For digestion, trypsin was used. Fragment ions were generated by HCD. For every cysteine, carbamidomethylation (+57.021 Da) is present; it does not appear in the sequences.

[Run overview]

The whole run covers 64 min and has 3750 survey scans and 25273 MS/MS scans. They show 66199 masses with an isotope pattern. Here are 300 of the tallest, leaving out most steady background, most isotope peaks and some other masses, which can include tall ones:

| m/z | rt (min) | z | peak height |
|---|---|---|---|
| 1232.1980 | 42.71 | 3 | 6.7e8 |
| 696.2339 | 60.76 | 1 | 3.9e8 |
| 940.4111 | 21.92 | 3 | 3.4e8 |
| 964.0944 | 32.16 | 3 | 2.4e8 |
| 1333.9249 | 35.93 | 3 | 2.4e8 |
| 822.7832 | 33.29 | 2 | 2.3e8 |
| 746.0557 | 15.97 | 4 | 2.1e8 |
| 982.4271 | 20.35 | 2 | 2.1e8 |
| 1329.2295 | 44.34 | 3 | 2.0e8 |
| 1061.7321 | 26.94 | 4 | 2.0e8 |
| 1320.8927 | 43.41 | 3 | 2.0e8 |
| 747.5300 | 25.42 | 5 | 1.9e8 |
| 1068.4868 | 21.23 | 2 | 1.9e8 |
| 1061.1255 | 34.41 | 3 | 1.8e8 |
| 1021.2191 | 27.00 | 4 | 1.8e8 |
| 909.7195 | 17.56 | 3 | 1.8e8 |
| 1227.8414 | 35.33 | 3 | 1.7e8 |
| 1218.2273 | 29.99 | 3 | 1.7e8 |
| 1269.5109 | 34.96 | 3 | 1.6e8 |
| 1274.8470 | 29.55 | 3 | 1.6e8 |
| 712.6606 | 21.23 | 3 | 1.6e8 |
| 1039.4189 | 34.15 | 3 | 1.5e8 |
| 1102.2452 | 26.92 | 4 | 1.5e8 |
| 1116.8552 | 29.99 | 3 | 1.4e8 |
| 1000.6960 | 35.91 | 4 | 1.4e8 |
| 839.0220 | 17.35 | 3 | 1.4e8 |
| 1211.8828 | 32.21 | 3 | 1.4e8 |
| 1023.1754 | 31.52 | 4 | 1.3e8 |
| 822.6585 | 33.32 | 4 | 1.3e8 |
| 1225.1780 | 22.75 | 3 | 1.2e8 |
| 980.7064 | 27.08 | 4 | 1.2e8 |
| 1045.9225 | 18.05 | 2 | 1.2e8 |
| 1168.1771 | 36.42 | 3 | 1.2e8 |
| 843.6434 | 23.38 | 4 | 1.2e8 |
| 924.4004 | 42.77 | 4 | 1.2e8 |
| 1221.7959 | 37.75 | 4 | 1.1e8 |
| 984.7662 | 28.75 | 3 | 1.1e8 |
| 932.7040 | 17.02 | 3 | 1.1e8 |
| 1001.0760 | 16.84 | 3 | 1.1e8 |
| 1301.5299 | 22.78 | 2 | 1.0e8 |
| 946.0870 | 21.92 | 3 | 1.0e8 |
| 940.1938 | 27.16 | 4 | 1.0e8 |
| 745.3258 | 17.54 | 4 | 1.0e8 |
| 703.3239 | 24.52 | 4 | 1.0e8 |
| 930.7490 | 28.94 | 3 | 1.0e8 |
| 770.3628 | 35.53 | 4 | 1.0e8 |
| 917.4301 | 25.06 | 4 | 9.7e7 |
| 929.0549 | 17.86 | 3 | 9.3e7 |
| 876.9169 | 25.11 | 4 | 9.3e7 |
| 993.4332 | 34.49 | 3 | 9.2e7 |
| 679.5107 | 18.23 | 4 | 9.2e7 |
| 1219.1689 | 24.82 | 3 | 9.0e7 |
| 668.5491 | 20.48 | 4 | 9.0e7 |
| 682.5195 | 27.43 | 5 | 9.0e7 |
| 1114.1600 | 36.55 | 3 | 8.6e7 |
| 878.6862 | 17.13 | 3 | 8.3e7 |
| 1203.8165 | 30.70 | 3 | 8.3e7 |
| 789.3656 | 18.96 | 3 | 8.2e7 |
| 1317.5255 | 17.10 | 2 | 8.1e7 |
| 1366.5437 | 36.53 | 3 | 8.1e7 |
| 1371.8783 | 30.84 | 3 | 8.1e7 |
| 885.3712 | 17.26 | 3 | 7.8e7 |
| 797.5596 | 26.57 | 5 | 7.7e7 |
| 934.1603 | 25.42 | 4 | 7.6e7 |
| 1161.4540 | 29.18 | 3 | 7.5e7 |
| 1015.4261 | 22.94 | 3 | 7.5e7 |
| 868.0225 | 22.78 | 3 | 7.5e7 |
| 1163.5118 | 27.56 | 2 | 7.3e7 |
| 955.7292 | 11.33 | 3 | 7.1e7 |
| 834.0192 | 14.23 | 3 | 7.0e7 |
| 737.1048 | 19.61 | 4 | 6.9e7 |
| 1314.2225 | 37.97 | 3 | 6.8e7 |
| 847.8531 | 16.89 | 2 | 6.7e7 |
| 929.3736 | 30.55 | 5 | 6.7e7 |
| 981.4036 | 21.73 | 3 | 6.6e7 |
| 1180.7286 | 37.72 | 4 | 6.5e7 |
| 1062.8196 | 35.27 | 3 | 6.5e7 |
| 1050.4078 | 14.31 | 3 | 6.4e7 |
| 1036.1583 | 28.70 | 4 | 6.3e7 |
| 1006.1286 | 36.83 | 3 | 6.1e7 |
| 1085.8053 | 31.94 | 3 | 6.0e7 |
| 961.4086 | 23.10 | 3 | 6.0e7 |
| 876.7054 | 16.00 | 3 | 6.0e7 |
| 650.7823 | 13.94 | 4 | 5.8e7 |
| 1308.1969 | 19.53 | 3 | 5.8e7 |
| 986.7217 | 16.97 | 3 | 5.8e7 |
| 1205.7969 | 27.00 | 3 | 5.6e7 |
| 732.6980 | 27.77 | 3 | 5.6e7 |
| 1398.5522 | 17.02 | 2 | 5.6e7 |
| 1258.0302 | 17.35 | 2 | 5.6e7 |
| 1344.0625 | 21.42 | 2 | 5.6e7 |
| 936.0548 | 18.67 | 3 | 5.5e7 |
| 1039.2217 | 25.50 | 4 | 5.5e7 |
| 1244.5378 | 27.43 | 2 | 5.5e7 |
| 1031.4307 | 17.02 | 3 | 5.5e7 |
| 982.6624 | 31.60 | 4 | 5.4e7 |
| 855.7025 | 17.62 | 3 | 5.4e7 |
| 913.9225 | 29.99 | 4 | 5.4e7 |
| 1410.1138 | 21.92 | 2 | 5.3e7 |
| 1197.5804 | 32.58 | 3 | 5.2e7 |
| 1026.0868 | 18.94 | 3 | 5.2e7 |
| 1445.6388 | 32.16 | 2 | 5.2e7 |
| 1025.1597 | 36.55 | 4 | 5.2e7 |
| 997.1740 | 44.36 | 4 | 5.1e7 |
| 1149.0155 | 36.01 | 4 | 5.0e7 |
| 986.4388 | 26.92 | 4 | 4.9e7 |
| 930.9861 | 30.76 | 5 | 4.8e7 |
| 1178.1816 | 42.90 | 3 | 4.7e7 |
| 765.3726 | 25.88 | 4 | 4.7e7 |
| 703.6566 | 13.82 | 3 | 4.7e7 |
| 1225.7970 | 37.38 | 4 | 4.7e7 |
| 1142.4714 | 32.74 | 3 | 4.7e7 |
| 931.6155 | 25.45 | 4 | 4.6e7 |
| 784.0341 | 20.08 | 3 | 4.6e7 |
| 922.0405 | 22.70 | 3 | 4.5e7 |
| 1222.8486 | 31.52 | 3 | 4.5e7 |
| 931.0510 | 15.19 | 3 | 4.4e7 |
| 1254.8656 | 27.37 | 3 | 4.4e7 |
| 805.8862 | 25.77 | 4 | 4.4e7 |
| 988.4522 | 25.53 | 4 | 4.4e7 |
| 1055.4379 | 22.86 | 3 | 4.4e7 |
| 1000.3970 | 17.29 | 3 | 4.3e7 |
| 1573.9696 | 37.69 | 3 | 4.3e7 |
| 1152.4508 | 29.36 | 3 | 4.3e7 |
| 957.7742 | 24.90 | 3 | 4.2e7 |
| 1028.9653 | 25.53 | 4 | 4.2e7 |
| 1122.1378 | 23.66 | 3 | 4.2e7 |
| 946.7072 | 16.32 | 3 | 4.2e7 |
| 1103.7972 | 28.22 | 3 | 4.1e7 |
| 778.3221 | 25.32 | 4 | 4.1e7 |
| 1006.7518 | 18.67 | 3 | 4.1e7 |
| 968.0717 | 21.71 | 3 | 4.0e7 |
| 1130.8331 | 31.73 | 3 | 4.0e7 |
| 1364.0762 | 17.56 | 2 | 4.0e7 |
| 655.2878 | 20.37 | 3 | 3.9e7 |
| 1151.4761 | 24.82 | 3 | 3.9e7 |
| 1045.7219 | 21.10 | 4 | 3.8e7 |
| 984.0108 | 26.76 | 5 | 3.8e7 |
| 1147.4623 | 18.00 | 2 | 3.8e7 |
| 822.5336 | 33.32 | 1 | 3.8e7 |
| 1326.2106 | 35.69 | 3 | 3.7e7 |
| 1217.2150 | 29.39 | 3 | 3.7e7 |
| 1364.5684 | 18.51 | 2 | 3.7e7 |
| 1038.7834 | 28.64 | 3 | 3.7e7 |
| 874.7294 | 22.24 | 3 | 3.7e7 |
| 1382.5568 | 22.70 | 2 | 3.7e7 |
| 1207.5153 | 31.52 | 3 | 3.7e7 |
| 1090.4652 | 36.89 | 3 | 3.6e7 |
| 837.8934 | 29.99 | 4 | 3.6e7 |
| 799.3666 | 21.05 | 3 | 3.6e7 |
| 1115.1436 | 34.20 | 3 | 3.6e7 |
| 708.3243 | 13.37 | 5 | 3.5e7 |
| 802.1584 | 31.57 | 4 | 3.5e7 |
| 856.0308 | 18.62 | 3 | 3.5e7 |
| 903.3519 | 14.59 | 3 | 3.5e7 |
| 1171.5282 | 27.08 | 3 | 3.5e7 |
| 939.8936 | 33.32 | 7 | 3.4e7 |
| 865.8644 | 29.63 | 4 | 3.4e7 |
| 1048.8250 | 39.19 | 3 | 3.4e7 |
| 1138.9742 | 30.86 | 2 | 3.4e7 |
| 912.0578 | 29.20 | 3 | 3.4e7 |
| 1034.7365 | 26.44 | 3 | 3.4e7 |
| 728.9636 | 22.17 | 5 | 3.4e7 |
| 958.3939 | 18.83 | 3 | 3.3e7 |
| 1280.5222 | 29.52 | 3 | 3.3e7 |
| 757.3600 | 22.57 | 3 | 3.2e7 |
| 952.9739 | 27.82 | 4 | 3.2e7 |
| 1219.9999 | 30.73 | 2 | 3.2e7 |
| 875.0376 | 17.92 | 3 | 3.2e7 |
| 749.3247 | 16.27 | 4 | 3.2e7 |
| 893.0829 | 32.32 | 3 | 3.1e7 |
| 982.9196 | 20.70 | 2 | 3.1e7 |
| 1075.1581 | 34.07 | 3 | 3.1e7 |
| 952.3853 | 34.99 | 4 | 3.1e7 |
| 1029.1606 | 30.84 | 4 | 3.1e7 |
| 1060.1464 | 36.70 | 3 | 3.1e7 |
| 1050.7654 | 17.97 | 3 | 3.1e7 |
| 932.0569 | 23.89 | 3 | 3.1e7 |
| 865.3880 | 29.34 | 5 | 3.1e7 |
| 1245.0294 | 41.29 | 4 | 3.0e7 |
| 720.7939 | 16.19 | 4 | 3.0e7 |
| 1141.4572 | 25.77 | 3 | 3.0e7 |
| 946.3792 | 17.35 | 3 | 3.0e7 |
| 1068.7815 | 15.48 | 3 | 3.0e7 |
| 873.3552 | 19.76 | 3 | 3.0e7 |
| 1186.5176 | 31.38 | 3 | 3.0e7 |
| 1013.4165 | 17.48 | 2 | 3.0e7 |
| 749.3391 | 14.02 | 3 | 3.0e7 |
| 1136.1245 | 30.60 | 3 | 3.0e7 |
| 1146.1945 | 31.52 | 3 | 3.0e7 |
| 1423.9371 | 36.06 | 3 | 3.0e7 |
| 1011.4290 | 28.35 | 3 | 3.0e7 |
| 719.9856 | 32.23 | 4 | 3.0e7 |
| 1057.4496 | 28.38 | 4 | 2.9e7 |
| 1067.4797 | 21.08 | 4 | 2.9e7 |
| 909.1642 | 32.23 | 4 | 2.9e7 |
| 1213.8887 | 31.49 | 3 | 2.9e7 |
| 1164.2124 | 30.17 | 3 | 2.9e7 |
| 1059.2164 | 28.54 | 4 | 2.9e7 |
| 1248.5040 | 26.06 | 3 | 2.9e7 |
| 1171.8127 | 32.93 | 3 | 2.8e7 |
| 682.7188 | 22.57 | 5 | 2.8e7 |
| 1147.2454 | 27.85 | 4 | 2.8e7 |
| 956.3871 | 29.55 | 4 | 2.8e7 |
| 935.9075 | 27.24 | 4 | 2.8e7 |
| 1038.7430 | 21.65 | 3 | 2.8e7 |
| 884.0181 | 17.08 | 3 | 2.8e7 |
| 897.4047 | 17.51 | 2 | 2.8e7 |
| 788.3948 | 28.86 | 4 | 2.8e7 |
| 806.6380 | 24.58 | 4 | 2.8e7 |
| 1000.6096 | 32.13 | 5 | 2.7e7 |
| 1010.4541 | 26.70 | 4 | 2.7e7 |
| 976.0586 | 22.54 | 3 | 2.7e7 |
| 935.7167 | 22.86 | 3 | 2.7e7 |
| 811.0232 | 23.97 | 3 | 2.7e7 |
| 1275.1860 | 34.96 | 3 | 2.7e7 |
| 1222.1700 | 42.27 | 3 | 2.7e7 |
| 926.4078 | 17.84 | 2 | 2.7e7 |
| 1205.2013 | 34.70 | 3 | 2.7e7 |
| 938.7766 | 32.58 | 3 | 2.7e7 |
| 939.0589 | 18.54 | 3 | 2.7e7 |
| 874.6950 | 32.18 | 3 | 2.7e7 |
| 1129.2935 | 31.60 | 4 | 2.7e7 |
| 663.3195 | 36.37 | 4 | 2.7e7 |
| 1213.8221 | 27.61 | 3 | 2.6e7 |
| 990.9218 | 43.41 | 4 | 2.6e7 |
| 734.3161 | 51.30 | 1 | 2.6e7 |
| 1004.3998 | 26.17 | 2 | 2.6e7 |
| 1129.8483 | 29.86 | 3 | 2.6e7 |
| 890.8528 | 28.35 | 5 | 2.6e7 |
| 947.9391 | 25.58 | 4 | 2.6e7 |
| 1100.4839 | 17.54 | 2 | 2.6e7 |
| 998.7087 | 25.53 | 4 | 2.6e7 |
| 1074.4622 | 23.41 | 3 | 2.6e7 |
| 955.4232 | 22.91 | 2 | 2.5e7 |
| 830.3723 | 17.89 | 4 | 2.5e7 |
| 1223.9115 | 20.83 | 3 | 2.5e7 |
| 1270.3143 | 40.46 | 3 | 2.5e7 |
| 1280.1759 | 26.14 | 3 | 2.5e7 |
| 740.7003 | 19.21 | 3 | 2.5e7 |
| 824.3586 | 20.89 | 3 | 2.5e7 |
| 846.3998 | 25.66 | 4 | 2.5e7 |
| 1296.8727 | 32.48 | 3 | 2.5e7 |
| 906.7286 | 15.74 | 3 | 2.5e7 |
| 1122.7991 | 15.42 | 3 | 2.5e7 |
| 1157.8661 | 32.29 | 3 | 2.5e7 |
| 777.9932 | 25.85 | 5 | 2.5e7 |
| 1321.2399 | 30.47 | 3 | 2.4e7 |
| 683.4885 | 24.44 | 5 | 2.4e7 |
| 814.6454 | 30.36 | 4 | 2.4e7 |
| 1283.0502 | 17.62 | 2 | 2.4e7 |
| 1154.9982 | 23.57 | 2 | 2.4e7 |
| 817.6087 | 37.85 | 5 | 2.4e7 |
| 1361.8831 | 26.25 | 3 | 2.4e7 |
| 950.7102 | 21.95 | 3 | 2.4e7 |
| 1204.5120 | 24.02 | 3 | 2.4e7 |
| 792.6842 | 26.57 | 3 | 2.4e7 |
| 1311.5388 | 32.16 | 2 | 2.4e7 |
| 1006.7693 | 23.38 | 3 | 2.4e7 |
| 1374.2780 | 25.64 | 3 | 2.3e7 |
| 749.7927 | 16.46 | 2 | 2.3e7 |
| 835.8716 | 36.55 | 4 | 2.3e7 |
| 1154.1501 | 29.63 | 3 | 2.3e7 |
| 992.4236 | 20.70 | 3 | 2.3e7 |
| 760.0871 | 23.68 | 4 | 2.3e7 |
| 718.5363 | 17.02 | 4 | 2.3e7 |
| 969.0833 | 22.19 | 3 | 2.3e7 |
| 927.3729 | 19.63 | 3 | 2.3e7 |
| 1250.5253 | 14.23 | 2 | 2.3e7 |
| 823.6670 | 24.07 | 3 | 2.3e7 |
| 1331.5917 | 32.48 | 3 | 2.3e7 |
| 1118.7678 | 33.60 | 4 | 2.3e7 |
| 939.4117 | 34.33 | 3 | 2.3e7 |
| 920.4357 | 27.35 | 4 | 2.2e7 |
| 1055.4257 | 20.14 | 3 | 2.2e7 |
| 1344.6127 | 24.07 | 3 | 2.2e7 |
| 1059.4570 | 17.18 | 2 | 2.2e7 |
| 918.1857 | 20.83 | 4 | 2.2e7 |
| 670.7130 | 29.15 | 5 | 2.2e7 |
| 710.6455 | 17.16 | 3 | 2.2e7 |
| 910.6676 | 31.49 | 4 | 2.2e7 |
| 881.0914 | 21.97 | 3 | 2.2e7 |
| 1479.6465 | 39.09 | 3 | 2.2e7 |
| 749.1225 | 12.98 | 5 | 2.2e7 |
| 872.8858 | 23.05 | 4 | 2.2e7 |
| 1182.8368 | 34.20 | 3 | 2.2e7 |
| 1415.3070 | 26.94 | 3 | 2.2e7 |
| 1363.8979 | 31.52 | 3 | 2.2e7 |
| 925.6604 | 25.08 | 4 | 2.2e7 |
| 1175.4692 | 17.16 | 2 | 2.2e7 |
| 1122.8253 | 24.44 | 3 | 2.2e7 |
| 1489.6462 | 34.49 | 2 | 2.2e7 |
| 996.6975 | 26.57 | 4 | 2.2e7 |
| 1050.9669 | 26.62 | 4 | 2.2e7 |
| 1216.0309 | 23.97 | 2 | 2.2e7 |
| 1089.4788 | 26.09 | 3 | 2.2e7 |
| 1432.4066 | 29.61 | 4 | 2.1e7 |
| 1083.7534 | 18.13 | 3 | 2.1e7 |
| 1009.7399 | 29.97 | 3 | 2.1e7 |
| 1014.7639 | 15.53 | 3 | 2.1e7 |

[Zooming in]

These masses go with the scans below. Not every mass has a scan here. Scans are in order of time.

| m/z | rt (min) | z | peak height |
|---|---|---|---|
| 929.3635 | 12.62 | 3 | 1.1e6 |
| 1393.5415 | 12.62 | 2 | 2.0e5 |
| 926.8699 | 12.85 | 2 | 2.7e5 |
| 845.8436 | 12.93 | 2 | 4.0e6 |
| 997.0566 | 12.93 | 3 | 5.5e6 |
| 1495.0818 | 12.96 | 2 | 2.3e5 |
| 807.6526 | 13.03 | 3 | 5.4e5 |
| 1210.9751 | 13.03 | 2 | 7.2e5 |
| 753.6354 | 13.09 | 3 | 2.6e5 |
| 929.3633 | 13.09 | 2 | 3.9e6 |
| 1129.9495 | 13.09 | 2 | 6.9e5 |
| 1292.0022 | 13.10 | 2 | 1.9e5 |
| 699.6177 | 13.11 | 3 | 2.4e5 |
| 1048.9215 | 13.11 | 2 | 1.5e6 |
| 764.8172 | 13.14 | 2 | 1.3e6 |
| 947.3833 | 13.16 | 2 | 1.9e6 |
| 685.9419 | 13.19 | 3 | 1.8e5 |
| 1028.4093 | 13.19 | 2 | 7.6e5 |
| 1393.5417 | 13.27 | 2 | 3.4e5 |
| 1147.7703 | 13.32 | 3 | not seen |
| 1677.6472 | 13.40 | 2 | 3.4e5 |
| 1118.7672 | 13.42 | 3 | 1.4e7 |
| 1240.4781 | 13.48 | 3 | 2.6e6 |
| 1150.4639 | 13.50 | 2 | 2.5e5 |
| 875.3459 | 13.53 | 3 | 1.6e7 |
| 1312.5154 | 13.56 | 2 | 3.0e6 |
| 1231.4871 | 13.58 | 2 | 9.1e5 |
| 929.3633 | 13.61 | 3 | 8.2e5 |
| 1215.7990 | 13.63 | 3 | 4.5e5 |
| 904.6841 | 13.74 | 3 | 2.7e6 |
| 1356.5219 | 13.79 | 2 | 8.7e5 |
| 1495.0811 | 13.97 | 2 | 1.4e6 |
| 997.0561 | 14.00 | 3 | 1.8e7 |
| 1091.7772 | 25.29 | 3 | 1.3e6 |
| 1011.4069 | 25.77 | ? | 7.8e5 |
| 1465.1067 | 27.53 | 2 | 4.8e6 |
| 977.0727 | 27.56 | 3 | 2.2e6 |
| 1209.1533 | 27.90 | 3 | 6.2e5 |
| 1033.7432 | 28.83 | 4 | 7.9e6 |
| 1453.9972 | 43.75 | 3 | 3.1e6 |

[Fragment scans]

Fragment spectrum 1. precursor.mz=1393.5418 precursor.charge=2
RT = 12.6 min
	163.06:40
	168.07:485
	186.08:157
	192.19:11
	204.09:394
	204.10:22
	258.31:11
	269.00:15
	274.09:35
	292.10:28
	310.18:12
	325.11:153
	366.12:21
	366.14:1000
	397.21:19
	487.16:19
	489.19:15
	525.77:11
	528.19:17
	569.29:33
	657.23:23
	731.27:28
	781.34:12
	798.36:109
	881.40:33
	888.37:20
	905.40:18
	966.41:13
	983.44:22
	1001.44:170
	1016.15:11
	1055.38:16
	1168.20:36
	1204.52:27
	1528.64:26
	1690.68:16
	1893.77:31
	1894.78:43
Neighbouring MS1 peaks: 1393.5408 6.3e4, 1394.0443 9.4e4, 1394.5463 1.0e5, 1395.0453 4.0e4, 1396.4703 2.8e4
Fragment assignments: y2 at 310.18; y3 at 397.21; y5 at 569.29; b5 at 489.19; HexNAc-2H2O at 168.07; HexNAc-H2O at 186.08; HexNAc at 204.09; HexHexNAc at 366.14; Hex2HexNAc at 528.19; Y0 at 798.36; Y1 at 1001.44; Y2 at 1204.52; Y4 at 1528.64; Y5 at 1690.68
Top hit: NDTASYK with an N-glycan of about 1988 Da, composition not settled, 90%

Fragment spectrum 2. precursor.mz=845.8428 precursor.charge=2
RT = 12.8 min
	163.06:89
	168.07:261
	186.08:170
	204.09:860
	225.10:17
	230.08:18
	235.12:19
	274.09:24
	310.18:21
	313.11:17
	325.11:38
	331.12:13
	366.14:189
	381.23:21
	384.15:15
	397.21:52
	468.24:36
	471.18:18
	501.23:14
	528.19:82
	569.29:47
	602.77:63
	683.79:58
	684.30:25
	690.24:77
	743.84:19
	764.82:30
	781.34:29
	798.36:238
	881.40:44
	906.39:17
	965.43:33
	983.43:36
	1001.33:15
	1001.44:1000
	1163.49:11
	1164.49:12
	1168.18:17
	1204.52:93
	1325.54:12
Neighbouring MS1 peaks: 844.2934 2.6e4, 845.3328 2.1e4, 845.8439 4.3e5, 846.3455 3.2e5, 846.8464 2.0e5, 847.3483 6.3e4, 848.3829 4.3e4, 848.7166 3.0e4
Fragment assignments: y2 at 310.18; y3 at 397.21; y4 at 468.24; y5 at 569.29; b2 at 230.08; b3 at 331.12; b3-H2O at 313.11; b4-H2O at 384.15; b5-H2O at 471.18; HexNAc-2H2O at 168.07; HexNAc-H2O at 186.08; HexNAc at 204.09; HexHexNAc at 366.14; Y1++ at 501.23; Hex2HexNAc at 528.19; Y2++ at 602.77; Y3++ at 683.79; Y4++ at 764.82; Y0 at 798.36; Y1 at 1001.44; Y2 at 1204.52
Top hit: N(HexNAc2Hex3)DTASYK, 90%

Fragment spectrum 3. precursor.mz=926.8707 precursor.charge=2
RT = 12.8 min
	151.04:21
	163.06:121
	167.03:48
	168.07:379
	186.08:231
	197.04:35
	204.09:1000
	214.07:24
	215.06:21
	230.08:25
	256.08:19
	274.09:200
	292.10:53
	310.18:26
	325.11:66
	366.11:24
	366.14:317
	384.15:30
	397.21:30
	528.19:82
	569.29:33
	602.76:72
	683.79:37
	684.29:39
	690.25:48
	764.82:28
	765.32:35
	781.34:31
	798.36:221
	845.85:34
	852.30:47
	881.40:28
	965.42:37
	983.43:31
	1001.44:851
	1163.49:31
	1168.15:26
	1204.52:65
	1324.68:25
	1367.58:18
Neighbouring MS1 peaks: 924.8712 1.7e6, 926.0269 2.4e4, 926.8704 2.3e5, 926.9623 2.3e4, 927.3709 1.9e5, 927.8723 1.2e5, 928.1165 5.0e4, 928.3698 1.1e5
Fragment assignments: y2 at 310.18; y3 at 397.21; y5 at 569.29; b2 at 230.08; b4-H2O at 384.15; HexNAc-2H2O at 168.07; HexNAc-H2O at 186.08; HexNAc at 204.09; HexHexNAc at 366.14; Hex2HexNAc at 528.19; Y2++ at 602.76; Y3++ at 683.79; Y4++ at 764.82; Y0 at 798.36; Y5++ at 845.85; Y1 at 1001.44; Y2 at 1204.52; Y3++ isotope at 684.29; Y4++ isotope at 765.32
Top hit: NDTASYK with an N-glycan of about 1054 Da, composition not settled, 90%

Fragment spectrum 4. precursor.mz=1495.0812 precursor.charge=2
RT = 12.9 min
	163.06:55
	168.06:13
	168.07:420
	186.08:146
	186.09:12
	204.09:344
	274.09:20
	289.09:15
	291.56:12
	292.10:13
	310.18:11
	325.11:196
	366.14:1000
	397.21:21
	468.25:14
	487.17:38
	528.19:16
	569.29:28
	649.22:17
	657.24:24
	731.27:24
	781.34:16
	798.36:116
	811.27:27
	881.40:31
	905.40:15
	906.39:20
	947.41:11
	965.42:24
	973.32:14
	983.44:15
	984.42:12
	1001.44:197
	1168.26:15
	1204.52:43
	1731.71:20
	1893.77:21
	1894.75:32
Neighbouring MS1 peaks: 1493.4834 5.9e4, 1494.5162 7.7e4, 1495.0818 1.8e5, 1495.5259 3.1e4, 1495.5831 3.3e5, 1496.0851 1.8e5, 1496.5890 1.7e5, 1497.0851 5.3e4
Fragment assignments: y2 at 310.18; y3 at 397.21; y4 at 468.25; y5 at 569.29; HexNAc-2H2O at 168.07; HexNAc-H2O at 186.08; HexNAc at 204.09; HexHexNAc at 366.14; Hex2HexNAc at 528.19; Y0 at 798.36; Y1 at 1001.44; Y2 at 1204.52
Top hit: NDTASYK carrying about 2191 Da of N-glycan of unsettled composition, 90%

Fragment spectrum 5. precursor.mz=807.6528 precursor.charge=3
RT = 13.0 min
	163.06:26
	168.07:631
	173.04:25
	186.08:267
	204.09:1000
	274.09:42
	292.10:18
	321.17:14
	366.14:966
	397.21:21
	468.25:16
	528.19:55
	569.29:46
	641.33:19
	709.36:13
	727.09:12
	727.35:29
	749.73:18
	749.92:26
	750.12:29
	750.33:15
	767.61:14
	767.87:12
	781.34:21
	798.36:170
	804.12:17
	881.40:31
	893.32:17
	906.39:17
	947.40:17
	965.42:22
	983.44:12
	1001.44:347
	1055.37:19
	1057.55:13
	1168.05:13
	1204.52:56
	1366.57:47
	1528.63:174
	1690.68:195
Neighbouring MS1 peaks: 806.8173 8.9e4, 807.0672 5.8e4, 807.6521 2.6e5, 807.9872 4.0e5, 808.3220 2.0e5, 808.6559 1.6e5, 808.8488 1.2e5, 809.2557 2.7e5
Fragment assignments: y3 at 397.21; y4 at 468.25; y5 at 569.29; HexNAc-2H2O at 168.07; HexNAc-H2O at 186.08; HexNAc at 204.09; HexHexNAc at 366.14; Hex2HexNAc at 528.19; Y0 at 798.36; Y1 at 1001.44; Y2 at 1204.52; Y3 at 1366.57; Y4 at 1528.63; Y5 at 1690.68
Top hit: NDTASYK, glycosylated (about 1623 Da of glycan, composition uncertain), 90%

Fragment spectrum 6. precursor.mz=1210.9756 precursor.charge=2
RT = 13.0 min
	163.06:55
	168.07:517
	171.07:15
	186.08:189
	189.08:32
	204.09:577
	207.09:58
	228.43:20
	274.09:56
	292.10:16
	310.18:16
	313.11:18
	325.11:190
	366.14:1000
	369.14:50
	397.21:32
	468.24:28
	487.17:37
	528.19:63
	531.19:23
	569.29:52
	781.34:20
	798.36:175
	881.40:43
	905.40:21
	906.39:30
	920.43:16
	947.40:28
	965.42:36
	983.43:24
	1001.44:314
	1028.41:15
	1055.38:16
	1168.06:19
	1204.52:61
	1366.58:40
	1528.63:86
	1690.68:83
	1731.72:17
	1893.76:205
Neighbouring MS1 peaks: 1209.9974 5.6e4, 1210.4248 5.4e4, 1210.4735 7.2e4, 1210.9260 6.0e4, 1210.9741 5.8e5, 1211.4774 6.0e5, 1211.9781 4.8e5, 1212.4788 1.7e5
Fragment assignments: y2 at 310.18; y3 at 397.21; y4 at 468.24; y5 at 569.29; b3-H2O at 313.11; HexNAc-2H2O at 168.07; HexNAc-H2O at 186.08; HexNAc at 204.09; HexHexNAc at 366.14; Hex2HexNAc at 528.19; Y0 at 798.36; Y1 at 1001.44; Y2 at 1204.52; Y3 at 1366.58; Y4 at 1528.63; Y5 at 1690.68
Top hit: NDTASYK carrying about 1623 Da of N-glycan of unsettled composition, 90%

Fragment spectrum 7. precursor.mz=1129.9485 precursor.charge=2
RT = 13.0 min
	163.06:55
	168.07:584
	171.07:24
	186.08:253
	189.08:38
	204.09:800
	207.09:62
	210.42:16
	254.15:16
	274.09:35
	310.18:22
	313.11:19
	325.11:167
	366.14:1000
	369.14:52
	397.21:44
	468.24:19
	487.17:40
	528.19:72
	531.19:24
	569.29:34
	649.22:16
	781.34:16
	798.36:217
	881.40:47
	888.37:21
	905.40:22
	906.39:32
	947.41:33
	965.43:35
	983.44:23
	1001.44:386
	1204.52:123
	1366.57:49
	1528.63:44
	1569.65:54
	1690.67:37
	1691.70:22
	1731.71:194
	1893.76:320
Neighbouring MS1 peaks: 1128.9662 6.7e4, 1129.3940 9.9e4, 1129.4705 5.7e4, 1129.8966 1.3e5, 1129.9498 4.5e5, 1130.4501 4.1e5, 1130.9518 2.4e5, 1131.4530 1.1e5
Fragment assignments: y2 at 310.18; y3 at 397.21; y4 at 468.24; y5 at 569.29; b3-H2O at 313.11; HexNAc-2H2O at 168.07; HexNAc-H2O at 186.08; HexNAc at 204.09; HexHexNAc at 366.14; Hex2HexNAc at 528.19; Y0 at 798.36; Y1 at 1001.44; Y2 at 1204.52; Y3 at 1366.57; Y4 at 1528.63; Y5 at 1690.67
Top hit: N(HexNAc4Hex4)DTASYK, 90%

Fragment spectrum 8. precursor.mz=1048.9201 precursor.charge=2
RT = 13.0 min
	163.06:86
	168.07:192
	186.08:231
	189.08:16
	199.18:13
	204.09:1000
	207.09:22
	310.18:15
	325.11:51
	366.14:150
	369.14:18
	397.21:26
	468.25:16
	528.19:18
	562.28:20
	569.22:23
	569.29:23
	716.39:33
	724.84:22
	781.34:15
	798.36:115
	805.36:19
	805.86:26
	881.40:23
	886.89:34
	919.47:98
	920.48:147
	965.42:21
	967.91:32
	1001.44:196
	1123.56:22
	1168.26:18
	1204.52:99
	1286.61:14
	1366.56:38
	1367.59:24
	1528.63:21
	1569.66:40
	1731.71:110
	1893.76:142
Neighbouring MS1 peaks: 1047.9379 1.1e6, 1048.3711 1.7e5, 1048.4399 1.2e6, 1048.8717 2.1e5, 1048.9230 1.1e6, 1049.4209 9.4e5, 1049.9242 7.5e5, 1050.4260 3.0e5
Fragment assignments: y2 at 310.18; y3 at 397.21; y4 at 468.25; y5 at 569.29; HexNAc-2H2O at 168.07; HexNAc-H2O at 186.08; HexNAc at 204.09; HexHexNAc at 366.14; Hex2HexNAc at 528.19; Y0 at 798.36; Y1 at 1001.44; Y2 at 1204.52; Y3 at 1366.56; Y4 at 1528.63
Top hit: N(HexNAc4Hex3)DTASYK, 90%

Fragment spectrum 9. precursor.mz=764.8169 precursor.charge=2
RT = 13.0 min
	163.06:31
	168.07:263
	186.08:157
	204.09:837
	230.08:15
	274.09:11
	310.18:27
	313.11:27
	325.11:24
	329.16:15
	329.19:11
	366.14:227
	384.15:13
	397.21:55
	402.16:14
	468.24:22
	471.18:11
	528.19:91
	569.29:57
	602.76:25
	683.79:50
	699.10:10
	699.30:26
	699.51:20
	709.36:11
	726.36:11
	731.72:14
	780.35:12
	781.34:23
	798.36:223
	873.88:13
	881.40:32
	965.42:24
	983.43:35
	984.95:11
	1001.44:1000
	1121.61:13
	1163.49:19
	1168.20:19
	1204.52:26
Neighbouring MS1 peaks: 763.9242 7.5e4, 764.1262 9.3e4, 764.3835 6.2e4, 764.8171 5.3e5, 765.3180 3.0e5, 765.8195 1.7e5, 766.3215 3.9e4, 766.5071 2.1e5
Fragment assignments: y2 at 310.18; y3 at 397.21; y4 at 468.24; y5 at 569.29; b2 at 230.08; b4 at 402.16; b3-H2O at 313.11; b4-H2O at 384.15; b5-H2O at 471.18; HexNAc-2H2O at 168.07; HexNAc-H2O at 186.08; HexNAc at 204.09; HexHexNAc at 366.14; Hex2HexNAc at 528.19; Y2++ at 602.76; Y3++ at 683.79; Y0 at 798.36; Y1 at 1001.44; Y2 at 1204.52
Top hit: N(HexNAc2Hex2)DTASYK, 90%

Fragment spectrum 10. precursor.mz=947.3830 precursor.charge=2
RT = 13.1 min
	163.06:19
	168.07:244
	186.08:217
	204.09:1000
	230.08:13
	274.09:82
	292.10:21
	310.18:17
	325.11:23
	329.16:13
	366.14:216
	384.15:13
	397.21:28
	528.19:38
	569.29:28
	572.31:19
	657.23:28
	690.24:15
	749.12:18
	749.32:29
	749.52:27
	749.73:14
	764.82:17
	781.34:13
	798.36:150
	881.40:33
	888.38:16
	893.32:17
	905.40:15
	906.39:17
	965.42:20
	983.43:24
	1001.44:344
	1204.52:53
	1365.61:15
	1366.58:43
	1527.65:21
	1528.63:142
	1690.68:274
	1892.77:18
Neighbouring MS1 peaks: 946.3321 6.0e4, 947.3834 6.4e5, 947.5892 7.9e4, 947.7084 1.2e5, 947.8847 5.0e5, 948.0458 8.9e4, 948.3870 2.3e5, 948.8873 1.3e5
Fragment assignments: y2 at 310.18; y3 at 397.21; y5 at 569.29; b2 at 230.08; b4-H2O at 384.15; HexNAc-2H2O at 168.07; HexNAc-H2O at 186.08; HexNAc at 204.09; HexHexNAc at 366.14; Hex2HexNAc at 528.19; Y4++ at 764.82; Y0 at 798.36; Y1 at 1001.44; Y2 at 1204.52; Y3 at 1366.58; Y4 at 1528.63; Y5 at 1690.68
Top hit: NDTASYK with an N-glycan of about 1095 Da, composition not settled, 90%

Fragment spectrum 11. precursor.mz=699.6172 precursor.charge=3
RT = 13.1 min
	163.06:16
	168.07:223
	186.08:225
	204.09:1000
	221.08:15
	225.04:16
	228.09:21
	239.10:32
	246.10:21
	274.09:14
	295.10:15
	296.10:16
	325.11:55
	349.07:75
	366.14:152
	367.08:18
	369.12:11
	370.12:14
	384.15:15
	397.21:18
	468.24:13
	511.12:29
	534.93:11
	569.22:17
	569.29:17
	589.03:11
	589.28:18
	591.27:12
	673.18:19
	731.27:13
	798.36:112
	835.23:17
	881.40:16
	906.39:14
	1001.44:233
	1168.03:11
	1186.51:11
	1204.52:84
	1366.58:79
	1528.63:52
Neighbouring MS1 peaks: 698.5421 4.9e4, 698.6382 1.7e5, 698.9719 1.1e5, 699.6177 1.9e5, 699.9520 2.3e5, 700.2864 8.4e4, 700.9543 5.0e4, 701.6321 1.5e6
Fragment assignments: y3 at 397.21; y4 at 468.24; y5 at 569.29; b4-H2O at 384.15; HexNAc-2H2O at 168.07; HexNAc-H2O at 186.08; HexNAc at 204.09; HexHexNAc at 366.14; Y0 at 798.36; Y1 at 1001.44; Y2 at 1204.52; Y3 at 1366.58; Y4 at 1528.63
Top hit: N(HexNAc4Hex3)DTASYK, 90%

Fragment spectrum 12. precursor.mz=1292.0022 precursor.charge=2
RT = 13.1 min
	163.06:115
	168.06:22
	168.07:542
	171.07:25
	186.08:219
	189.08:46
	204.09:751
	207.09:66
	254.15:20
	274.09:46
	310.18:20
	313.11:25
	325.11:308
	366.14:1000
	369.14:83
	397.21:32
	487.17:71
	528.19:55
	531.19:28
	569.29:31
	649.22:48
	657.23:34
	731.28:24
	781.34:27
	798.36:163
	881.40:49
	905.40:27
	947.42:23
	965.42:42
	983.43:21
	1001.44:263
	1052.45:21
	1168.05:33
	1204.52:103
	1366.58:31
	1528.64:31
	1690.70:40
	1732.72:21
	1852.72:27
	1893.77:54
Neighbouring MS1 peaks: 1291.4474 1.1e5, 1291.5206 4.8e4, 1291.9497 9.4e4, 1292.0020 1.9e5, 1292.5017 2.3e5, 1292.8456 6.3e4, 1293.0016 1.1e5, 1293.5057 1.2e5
Fragment assignments: y2 at 310.18; y3 at 397.21; y5 at 569.29; b3-H2O at 313.11; HexNAc-2H2O at 168.07; HexNAc-H2O at 186.08; HexNAc at 204.09; HexHexNAc at 366.14; Hex2HexNAc at 528.19; Y0 at 798.36; Y1 at 1001.44; Y2 at 1204.52; Y3 at 1366.58; Y4 at 1528.64; Y5 at 1690.70
Top hit: NDTASYK with an N-glycan of about 1785 Da, composition not settled, 90%

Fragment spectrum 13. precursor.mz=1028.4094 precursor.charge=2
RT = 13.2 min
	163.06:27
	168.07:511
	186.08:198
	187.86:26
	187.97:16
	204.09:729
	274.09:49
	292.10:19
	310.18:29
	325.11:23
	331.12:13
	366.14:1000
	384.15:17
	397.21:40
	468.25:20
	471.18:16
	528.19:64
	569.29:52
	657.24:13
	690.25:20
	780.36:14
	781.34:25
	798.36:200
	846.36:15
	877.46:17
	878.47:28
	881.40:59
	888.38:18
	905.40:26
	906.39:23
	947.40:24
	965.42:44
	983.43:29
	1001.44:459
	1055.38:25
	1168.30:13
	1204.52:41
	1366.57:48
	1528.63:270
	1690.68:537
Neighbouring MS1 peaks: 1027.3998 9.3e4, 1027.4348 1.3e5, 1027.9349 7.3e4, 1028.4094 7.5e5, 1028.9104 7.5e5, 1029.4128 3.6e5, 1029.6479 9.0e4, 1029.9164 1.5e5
Fragment assignments: y2 at 310.18; y3 at 397.21; y4 at 468.25; y5 at 569.29; b3 at 331.12; b4-H2O at 384.15; b5-H2O at 471.18; HexNAc-2H2O at 168.07; HexNAc-H2O at 186.08; HexNAc at 204.09; HexHexNAc at 366.14; Hex2HexNAc at 528.19; Y0 at 798.36; Y1 at 1001.44; Y2 at 1204.52; Y3 at 1366.57; Y4 at 1528.63; Y5 at 1690.68
Top hit: NDTASYK carrying about 1257 Da of N-glycan of unsettled composition, 90%

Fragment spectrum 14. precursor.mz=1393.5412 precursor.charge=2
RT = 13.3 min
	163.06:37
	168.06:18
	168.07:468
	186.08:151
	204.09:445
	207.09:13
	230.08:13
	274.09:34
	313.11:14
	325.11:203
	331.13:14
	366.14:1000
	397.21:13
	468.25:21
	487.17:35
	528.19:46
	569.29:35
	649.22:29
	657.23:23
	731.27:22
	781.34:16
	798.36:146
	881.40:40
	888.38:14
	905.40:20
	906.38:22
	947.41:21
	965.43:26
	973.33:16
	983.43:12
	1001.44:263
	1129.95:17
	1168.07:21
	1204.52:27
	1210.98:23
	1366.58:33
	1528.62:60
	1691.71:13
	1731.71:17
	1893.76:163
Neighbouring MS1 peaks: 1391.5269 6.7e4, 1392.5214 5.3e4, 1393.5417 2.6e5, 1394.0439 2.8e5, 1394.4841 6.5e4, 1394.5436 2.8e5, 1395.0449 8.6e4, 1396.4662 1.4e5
Fragment assignments: y3 at 397.21; y4 at 468.25; y5 at 569.29; b2 at 230.08; b3 at 331.13; b3-H2O at 313.11; HexNAc-2H2O at 168.07; HexNAc-H2O at 186.08; HexNAc at 204.09; HexHexNAc at 366.14; Hex2HexNAc at 528.19; Y0 at 798.36; Y1 at 1001.44; Y2 at 1204.52; Y3 at 1366.58; Y4 at 1528.62
Top hit: N(HexNAc5Hex6)DTASYK, 90%

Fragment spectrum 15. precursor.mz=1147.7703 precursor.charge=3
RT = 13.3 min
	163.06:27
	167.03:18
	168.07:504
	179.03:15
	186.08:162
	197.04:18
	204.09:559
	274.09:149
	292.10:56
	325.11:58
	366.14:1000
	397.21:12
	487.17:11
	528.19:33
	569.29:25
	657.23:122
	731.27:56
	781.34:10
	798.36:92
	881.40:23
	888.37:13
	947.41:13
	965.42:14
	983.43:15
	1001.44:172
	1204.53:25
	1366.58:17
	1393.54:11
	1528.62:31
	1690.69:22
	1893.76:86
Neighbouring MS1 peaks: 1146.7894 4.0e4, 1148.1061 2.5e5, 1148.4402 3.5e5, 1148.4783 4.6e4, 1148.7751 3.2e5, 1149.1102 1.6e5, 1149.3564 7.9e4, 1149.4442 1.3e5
Fragment assignments: y3 at 397.21; y5 at 569.29; HexNAc-2H2O at 168.07; HexNAc-H2O at 186.08; HexNAc at 204.09; NeuAc-H2O at 274.09; NeuAc at 292.10; HexHexNAc at 366.14; Hex2HexNAc at 528.19; HexHexNAcNeuAc at 657.23; Y0 at 798.36; Y1 at 1001.44; Y2 at 1204.53; Y3 at 1366.58; Y4 at 1528.62; Y5 at 1690.69
Top hit: N(HexNAc4Hex5Fuc1NeuAc3)DTASYK picked at isotope +1, 90%

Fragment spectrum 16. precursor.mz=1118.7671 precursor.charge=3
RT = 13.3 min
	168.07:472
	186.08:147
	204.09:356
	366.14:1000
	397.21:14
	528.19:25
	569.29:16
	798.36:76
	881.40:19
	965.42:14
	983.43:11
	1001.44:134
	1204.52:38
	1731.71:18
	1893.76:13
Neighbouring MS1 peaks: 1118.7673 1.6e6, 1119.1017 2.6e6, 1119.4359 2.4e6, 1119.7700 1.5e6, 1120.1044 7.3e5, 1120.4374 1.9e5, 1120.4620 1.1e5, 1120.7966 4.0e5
Fragment assignments: y3 at 397.21; y5 at 569.29; HexNAc-2H2O at 168.07; HexNAc-H2O at 186.08; HexNAc at 204.09; HexHexNAc at 366.14; Hex2HexNAc at 528.19; Y0 at 798.36; Y1 at 1001.44; Y2 at 1204.52
Top hit: N(HexNAc7Hex7)DTASYK, 90%

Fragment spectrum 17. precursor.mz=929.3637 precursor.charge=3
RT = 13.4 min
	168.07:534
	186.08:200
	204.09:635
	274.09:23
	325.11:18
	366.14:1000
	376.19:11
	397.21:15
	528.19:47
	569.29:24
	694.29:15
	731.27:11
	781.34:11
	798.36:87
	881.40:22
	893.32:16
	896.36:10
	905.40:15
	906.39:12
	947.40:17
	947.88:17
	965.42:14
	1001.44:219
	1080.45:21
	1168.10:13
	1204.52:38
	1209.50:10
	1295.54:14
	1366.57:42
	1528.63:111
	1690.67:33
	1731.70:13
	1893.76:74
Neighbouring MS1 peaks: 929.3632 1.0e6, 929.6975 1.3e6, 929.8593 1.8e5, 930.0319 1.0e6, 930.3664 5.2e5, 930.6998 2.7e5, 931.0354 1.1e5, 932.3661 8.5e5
Fragment assignments: y3 at 397.21; y5 at 569.29; HexNAc-2H2O at 168.07; HexNAc-H2O at 186.08; HexNAc at 204.09; HexHexNAc at 366.14; Hex2HexNAc at 528.19; Y0 at 798.36; Y1 at 1001.44; Y2 at 1204.52; Y3 at 1366.57; Y4 at 1528.63; Y5 at 1690.67
Top hit: N(HexNAc5Hex6)DTASYK, 90%

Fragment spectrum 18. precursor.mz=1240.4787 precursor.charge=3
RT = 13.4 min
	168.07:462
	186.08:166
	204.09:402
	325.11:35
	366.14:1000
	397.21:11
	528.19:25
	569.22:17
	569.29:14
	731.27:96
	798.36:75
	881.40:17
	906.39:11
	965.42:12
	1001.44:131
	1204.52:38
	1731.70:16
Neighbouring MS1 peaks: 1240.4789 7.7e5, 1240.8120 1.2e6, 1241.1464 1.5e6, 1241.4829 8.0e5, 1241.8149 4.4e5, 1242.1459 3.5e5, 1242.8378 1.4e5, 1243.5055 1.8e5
Fragment assignments: y3 at 397.21; y5 at 569.29; HexNAc-2H2O at 168.07; HexNAc-H2O at 186.08; HexNAc at 204.09; HexHexNAc at 366.14; Hex2HexNAc at 528.19; Y0 at 798.36; Y1 at 1001.44; Y2 at 1204.52
Top hit: NDTASYK with an N-glycan of about 2920 Da, composition not settled, taking the precursor as the M+1 isotope peak, 90%

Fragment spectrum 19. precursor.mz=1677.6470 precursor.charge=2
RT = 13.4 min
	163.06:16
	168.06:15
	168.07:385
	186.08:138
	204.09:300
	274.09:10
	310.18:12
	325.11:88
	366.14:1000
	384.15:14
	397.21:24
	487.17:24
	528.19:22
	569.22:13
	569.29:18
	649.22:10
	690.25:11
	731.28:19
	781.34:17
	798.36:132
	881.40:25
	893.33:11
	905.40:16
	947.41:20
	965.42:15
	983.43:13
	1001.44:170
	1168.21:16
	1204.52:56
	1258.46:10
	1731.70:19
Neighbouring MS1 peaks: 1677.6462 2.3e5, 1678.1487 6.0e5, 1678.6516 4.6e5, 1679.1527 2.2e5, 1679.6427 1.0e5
Fragment assignments: y2 at 310.18; y3 at 397.21; y5 at 569.29; b4-H2O at 384.15; HexNAc-2H2O at 168.07; HexNAc-H2O at 186.08; HexNAc at 204.09; HexHexNAc at 366.14; Hex2HexNAc at 528.19; Y0 at 798.36; Y1 at 1001.44; Y2 at 1204.52
Top hit: N(HexNAc7Hex7)DTASYK, 90%

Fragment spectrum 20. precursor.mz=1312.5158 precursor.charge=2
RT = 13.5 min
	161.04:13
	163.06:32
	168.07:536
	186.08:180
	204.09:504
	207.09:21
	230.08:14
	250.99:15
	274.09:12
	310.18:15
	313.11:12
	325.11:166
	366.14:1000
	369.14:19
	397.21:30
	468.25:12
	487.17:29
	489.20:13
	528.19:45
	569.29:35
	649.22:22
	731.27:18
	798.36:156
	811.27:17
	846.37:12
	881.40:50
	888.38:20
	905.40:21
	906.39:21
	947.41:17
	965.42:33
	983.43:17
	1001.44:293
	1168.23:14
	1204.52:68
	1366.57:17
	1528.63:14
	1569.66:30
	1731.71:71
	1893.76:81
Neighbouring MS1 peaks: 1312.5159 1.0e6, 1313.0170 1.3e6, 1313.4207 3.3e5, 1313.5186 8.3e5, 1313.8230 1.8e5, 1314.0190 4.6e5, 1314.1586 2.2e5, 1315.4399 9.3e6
Fragment assignments: y2 at 310.18; y3 at 397.21; y4 at 468.25; y5 at 569.29; b2 at 230.08; b5 at 489.20; b3-H2O at 313.11; HexNAc-2H2O at 168.07; HexNAc-H2O at 186.08; HexNAc at 204.09; HexHexNAc at 366.14; Hex2HexNAc at 528.19; Y0 at 798.36; Y1 at 1001.44; Y2 at 1204.52; Y3 at 1366.57; Y4 at 1528.63
Top hit: N(HexNAc5Hex5)DTASYK, 90%

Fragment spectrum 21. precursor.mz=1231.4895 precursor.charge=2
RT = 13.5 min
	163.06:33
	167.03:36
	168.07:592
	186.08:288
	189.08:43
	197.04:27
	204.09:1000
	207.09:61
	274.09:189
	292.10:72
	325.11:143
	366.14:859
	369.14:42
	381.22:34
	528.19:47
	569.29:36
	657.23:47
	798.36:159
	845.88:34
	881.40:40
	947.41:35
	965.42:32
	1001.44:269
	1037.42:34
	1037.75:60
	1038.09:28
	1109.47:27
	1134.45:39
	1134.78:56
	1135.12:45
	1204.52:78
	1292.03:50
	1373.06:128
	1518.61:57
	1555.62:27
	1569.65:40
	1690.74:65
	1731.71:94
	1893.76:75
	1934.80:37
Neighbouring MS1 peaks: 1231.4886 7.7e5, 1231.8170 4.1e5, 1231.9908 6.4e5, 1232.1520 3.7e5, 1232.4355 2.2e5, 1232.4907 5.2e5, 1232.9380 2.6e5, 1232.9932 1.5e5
Fragment assignments: none made
Top hit: none found

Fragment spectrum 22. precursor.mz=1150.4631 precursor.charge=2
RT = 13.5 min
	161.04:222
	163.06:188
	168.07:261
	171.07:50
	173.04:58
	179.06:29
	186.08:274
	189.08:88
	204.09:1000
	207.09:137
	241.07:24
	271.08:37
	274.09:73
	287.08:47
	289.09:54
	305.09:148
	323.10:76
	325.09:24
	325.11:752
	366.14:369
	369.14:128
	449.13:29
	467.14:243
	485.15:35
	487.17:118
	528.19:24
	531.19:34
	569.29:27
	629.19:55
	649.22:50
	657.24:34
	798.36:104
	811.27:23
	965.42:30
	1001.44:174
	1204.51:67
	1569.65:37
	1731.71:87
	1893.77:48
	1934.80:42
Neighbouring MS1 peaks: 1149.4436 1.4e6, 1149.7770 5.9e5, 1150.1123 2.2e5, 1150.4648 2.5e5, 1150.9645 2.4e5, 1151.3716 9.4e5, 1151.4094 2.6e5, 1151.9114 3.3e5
Fragment assignments: none made
Top hit: unassigned

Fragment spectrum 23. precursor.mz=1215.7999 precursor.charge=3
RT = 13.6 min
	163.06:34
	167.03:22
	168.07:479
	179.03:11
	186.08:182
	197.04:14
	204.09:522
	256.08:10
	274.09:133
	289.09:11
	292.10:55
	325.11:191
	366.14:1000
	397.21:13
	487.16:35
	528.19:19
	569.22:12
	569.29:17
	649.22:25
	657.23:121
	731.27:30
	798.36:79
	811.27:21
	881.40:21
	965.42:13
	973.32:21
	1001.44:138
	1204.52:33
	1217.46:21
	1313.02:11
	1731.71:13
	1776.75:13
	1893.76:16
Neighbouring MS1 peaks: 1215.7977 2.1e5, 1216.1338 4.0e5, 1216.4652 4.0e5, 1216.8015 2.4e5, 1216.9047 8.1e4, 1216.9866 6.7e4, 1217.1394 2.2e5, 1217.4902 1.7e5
Fragment assignments: y3 at 397.21; y5 at 569.29; HexNAc-2H2O at 168.07; HexNAc-H2O at 186.08; HexNAc at 204.09; NeuAc-H2O at 274.09; NeuAc at 292.10; HexHexNAc at 366.14; Hex2HexNAc at 528.19; HexHexNAcNeuAc at 657.23; Y0 at 798.36; Y1 at 1001.44; Y2 at 1204.52
Top hit: N(HexNAc7Hex7NeuAc1)DTASYK, 90%

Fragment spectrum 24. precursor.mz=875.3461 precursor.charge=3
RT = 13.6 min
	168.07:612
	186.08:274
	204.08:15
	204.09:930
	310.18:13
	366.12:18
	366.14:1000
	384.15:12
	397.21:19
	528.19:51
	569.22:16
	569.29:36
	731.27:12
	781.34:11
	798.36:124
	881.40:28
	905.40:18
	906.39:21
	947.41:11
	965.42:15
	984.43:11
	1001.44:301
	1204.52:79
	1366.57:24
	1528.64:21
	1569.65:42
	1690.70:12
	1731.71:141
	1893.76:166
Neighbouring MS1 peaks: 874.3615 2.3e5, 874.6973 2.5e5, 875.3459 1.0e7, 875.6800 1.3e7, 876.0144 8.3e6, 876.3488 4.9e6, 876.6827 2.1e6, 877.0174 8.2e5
Fragment assignments: y2 at 310.18; y3 at 397.21; y5 at 569.29; b4-H2O at 384.15; HexNAc-2H2O at 168.07; HexNAc-H2O at 186.08; HexNAc at 204.09; HexHexNAc at 366.14; Hex2HexNAc at 528.19; Y0 at 798.36; Y1 at 1001.44; Y2 at 1204.52; Y3 at 1366.57; Y4 at 1528.64; Y5 at 1690.70
Top hit: N(HexNAc5Hex5)DTASYK, 90%

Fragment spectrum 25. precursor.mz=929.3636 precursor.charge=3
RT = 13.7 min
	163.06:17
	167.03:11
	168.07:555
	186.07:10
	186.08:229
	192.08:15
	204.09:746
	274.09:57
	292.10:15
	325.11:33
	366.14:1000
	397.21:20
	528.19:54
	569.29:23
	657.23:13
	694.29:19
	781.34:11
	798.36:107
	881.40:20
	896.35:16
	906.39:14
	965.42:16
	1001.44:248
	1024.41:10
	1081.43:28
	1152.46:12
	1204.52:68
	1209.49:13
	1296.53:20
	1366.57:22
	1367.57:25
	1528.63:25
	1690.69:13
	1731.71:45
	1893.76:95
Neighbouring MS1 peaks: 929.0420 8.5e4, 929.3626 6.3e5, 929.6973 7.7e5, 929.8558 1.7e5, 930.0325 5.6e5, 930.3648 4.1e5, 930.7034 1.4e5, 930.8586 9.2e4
Fragment assignments: y3 at 397.21; y5 at 569.29; HexNAc-2H2O at 168.07; HexNAc-H2O at 186.08; HexNAc at 204.09; HexHexNAc at 366.14; Hex2HexNAc at 528.19; Y0 at 798.36; Y1 at 1001.44; Y2 at 1204.52; Y3 at 1366.57; Y4 at 1528.63; Y5 at 1690.69; Y3 isotope at 1367.57
Top hit: NDTASYK, glycosylated (about 1988 Da of glycan, composition uncertain), 90%

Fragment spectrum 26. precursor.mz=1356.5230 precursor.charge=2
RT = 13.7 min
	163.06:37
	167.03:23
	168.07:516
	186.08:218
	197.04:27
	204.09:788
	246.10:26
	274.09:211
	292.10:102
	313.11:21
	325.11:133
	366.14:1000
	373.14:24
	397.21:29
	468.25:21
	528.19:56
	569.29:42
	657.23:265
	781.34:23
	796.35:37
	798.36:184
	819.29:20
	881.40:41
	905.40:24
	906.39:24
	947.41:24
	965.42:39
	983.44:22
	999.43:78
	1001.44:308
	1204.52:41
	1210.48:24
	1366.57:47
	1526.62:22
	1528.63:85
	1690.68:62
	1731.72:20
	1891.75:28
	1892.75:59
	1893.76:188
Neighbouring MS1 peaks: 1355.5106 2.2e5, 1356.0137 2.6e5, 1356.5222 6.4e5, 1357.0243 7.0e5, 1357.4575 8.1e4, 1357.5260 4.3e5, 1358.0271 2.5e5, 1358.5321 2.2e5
Fragment assignments: y3 at 397.21; y4 at 468.25; y5 at 569.29; b3-H2O at 313.11; HexNAc-2H2O at 168.07; HexNAc-H2O at 186.08; HexNAc at 204.09; NeuAc-H2O at 274.09; NeuAc at 292.10; HexHexNAc at 366.14; Hex2HexNAc at 528.19; HexHexNAcNeuAc at 657.23; Y0 at 798.36; Y1 at 1001.44; Y2 at 1204.52; Y3 at 1366.57; Y4 at 1528.63; Y5 at 1690.68
Top hit: N(HexNAc4Hex5NeuAc1)DTASYK, 90%

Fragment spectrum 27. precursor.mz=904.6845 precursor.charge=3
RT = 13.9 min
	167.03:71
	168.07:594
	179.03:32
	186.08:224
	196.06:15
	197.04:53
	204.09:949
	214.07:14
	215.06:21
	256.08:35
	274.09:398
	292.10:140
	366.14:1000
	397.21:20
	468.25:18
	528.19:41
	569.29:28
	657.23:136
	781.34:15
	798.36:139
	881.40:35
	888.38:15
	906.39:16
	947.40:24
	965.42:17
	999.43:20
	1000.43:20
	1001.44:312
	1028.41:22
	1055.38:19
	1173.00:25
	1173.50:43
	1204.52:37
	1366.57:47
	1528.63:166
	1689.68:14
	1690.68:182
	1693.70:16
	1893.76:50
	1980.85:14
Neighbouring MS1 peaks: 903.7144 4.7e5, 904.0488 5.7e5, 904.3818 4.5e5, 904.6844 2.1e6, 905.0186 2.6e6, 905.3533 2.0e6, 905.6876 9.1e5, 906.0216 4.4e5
Fragment assignments: y3 at 397.21; y4 at 468.25; y5 at 569.29; HexNAc-2H2O at 168.07; HexNAc-H2O at 186.08; HexNAc at 204.09; NeuAc-H2O at 274.09; NeuAc at 292.10; HexHexNAc at 366.14; Hex2HexNAc at 528.19; HexHexNAcNeuAc at 657.23; Y0 at 798.36; Y1 at 1001.44; Y2 at 1204.52; Y3 at 1366.57; Y4 at 1528.63; Y5 at 1690.68
Top hit: N(HexNAc4Hex5NeuAc1)DTASYK, 90%

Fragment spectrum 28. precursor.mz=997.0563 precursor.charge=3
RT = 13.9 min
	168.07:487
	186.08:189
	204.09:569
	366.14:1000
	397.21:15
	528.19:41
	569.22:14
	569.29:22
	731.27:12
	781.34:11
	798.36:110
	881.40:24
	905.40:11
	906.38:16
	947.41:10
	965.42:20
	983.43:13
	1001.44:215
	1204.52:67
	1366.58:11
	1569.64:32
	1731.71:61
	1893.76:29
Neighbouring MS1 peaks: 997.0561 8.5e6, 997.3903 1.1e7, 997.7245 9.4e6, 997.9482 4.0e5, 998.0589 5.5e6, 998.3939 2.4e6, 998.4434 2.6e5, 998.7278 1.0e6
Fragment assignments: y3 at 397.21; y5 at 569.29; HexNAc-2H2O at 168.07; HexNAc-H2O at 186.08; HexNAc at 204.09; HexHexNAc at 366.14; Hex2HexNAc at 528.19; Y0 at 798.36; Y1 at 1001.44; Y2 at 1204.52; Y3 at 1366.58
Top hit: N(HexNAc6Hex6)DTASYK, 90%

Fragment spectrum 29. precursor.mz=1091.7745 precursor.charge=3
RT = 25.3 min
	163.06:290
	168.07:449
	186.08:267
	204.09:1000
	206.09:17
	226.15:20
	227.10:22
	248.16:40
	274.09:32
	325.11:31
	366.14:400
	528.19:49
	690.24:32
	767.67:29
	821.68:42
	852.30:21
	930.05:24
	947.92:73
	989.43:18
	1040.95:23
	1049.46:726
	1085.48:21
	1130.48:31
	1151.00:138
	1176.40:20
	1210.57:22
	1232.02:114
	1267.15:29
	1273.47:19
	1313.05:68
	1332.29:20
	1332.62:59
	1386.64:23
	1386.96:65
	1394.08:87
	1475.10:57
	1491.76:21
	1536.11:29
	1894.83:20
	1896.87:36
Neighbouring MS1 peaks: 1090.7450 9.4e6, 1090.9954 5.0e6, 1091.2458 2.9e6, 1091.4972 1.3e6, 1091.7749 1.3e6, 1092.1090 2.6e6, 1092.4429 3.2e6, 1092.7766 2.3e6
Fragment assignments: none made
Top hit: no reliable match

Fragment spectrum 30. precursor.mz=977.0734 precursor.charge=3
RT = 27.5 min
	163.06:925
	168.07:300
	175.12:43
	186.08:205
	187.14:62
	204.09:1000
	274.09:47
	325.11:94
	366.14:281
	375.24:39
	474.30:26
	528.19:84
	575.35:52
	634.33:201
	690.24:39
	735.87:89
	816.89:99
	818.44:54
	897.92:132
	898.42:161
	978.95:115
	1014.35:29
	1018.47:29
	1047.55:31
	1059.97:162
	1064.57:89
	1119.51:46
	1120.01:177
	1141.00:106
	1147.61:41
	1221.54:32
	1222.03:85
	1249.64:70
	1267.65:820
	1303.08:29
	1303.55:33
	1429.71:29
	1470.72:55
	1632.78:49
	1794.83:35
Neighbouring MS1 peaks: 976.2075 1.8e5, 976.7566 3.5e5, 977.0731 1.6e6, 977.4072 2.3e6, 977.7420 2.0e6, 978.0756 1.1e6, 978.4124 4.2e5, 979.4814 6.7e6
Fragment assignments: y1 at 175.12; y3 at 375.24; y4 at 474.30; y5 at 575.35; HexNAc-2H2O at 168.07; HexNAc-H2O at 186.08; HexNAc at 204.09; HexHexNAc at 366.14; Hex2HexNAc at 528.19; Y1++ at 634.33; Y2++ at 735.87; Y3++ at 816.89; Y4++ at 897.92; Y5++ at 978.95; Y0 at 1064.57; Y1 at 1267.65; Y2 at 1470.72; Y3 at 1632.78; Y4 at 1794.83; Y4++ isotope at 898.42
Top hit: EFNVTVTVR plus an N-glycan near 1865 Da; its composition is open, 90%

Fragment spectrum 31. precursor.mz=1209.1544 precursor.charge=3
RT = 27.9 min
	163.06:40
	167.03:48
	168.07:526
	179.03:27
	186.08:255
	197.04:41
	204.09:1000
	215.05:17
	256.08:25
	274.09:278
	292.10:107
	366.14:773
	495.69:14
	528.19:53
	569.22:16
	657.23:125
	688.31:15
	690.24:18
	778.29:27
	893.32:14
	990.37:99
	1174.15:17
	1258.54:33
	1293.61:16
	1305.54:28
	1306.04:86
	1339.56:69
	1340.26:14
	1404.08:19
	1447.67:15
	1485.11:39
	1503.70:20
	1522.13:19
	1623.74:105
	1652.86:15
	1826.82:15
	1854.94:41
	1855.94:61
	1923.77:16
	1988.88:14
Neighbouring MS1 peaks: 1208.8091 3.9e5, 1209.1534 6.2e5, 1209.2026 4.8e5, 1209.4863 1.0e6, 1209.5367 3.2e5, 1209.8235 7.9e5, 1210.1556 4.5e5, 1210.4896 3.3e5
Fragment assignments: none made
Top hit: no confident match

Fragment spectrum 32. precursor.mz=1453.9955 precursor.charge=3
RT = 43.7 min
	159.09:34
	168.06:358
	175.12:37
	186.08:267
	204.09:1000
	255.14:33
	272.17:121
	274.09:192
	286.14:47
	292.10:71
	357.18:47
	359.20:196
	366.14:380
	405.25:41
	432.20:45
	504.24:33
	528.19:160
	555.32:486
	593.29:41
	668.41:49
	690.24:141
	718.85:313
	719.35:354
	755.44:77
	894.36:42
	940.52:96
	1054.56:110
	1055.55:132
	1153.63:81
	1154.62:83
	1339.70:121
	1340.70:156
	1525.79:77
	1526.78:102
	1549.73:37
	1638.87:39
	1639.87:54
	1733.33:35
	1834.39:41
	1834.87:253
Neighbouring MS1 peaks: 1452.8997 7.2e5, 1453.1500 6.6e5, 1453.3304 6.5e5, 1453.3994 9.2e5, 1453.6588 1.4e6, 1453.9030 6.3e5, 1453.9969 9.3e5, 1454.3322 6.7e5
Fragment assignments: none made
Top hit: not identified

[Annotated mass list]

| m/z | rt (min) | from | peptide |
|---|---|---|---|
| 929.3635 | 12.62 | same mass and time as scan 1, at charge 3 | NDTASYK, glycosylated (about 1988 Da of glycan, composition uncertain) |
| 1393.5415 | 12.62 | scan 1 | NDTASYK plus an N-glycan near 1988 Da; its composition is open |
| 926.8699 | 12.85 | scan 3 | NDTASYK with an N-glycan of about 1054 Da, composition not settled |
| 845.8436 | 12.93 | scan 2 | N(HexNAc2Hex3)DTASYK |
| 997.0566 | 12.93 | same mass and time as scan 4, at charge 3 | NDTASYK plus an N-glycan near 2191 Da; its composition is open |
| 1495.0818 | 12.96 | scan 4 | NDTASYK carrying about 2191 Da of N-glycan of unsettled composition |
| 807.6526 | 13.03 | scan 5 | NDTASYK, glycosylated (about 1623 Da of glycan, composition uncertain) |
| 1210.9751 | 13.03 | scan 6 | NDTASYK carrying about 1623 Da of N-glycan of unsettled composition |
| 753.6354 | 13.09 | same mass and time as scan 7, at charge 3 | N(HexNAc4Hex4)DTASYK |
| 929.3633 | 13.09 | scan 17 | N(HexNAc5Hex6)DTASYK |
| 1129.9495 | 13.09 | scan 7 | N(HexNAc4Hex4)DTASYK |
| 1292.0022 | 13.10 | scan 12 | NDTASYK, glycosylated (about 1785 Da of glycan, composition uncertain) |
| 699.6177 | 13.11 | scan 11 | N(HexNAc4Hex3)DTASYK |
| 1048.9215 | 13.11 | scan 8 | N(HexNAc4Hex3)DTASYK |
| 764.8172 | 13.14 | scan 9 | N(HexNAc2Hex2)DTASYK |
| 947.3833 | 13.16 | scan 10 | NDTASYK, glycosylated (about 1095 Da of glycan, composition uncertain) |
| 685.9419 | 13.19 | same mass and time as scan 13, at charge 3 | NDTASYK carrying about 1257 Da of N-glycan of unsettled composition |
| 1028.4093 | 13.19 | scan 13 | NDTASYK, glycosylated (about 1257 Da of glycan, composition uncertain) |
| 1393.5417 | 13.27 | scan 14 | N(HexNAc5Hex6)DTASYK |
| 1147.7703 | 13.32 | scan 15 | N(HexNAc4Hex5Fuc1NeuAc3)DTASYK picked at isotope +1 |
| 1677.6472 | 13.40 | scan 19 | N(HexNAc7Hex7)DTASYK |
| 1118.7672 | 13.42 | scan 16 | N(HexNAc7Hex7)DTASYK |
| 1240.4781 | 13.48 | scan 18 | NDTASYK with an N-glycan of about 2920 Da, composition not settled, taking the precursor as the M+1 isotope peak |
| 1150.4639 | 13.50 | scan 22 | not assigned |
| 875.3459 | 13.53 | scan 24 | N(HexNAc5Hex5)DTASYK |
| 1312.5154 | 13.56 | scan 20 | N(HexNAc5Hex5)DTASYK |
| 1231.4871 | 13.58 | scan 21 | not assigned |
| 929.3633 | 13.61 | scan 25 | NDTASYK with an N-glycan of about 1988 Da, composition not settled |
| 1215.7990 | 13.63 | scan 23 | N(HexNAc7Hex7NeuAc1)DTASYK |
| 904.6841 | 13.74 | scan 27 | N(HexNAc4Hex5NeuAc1)DTASYK |
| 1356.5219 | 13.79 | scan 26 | N(HexNAc4Hex5NeuAc1)DTASYK |
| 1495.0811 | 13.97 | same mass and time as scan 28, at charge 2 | N(HexNAc6Hex6)DTASYK |
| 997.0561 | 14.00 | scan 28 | N(HexNAc6Hex6)DTASYK |
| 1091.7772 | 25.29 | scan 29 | not assigned |
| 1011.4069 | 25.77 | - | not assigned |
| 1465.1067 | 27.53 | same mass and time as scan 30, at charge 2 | EFNVTVTVR carrying about 1865 Da of N-glycan of unsettled composition |
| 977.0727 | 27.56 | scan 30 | EFNVTVTVR carrying about 1865 Da of N-glycan of unsettled composition |
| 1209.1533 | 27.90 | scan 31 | not assigned |
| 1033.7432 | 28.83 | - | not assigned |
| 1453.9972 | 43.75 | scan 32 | not assigned |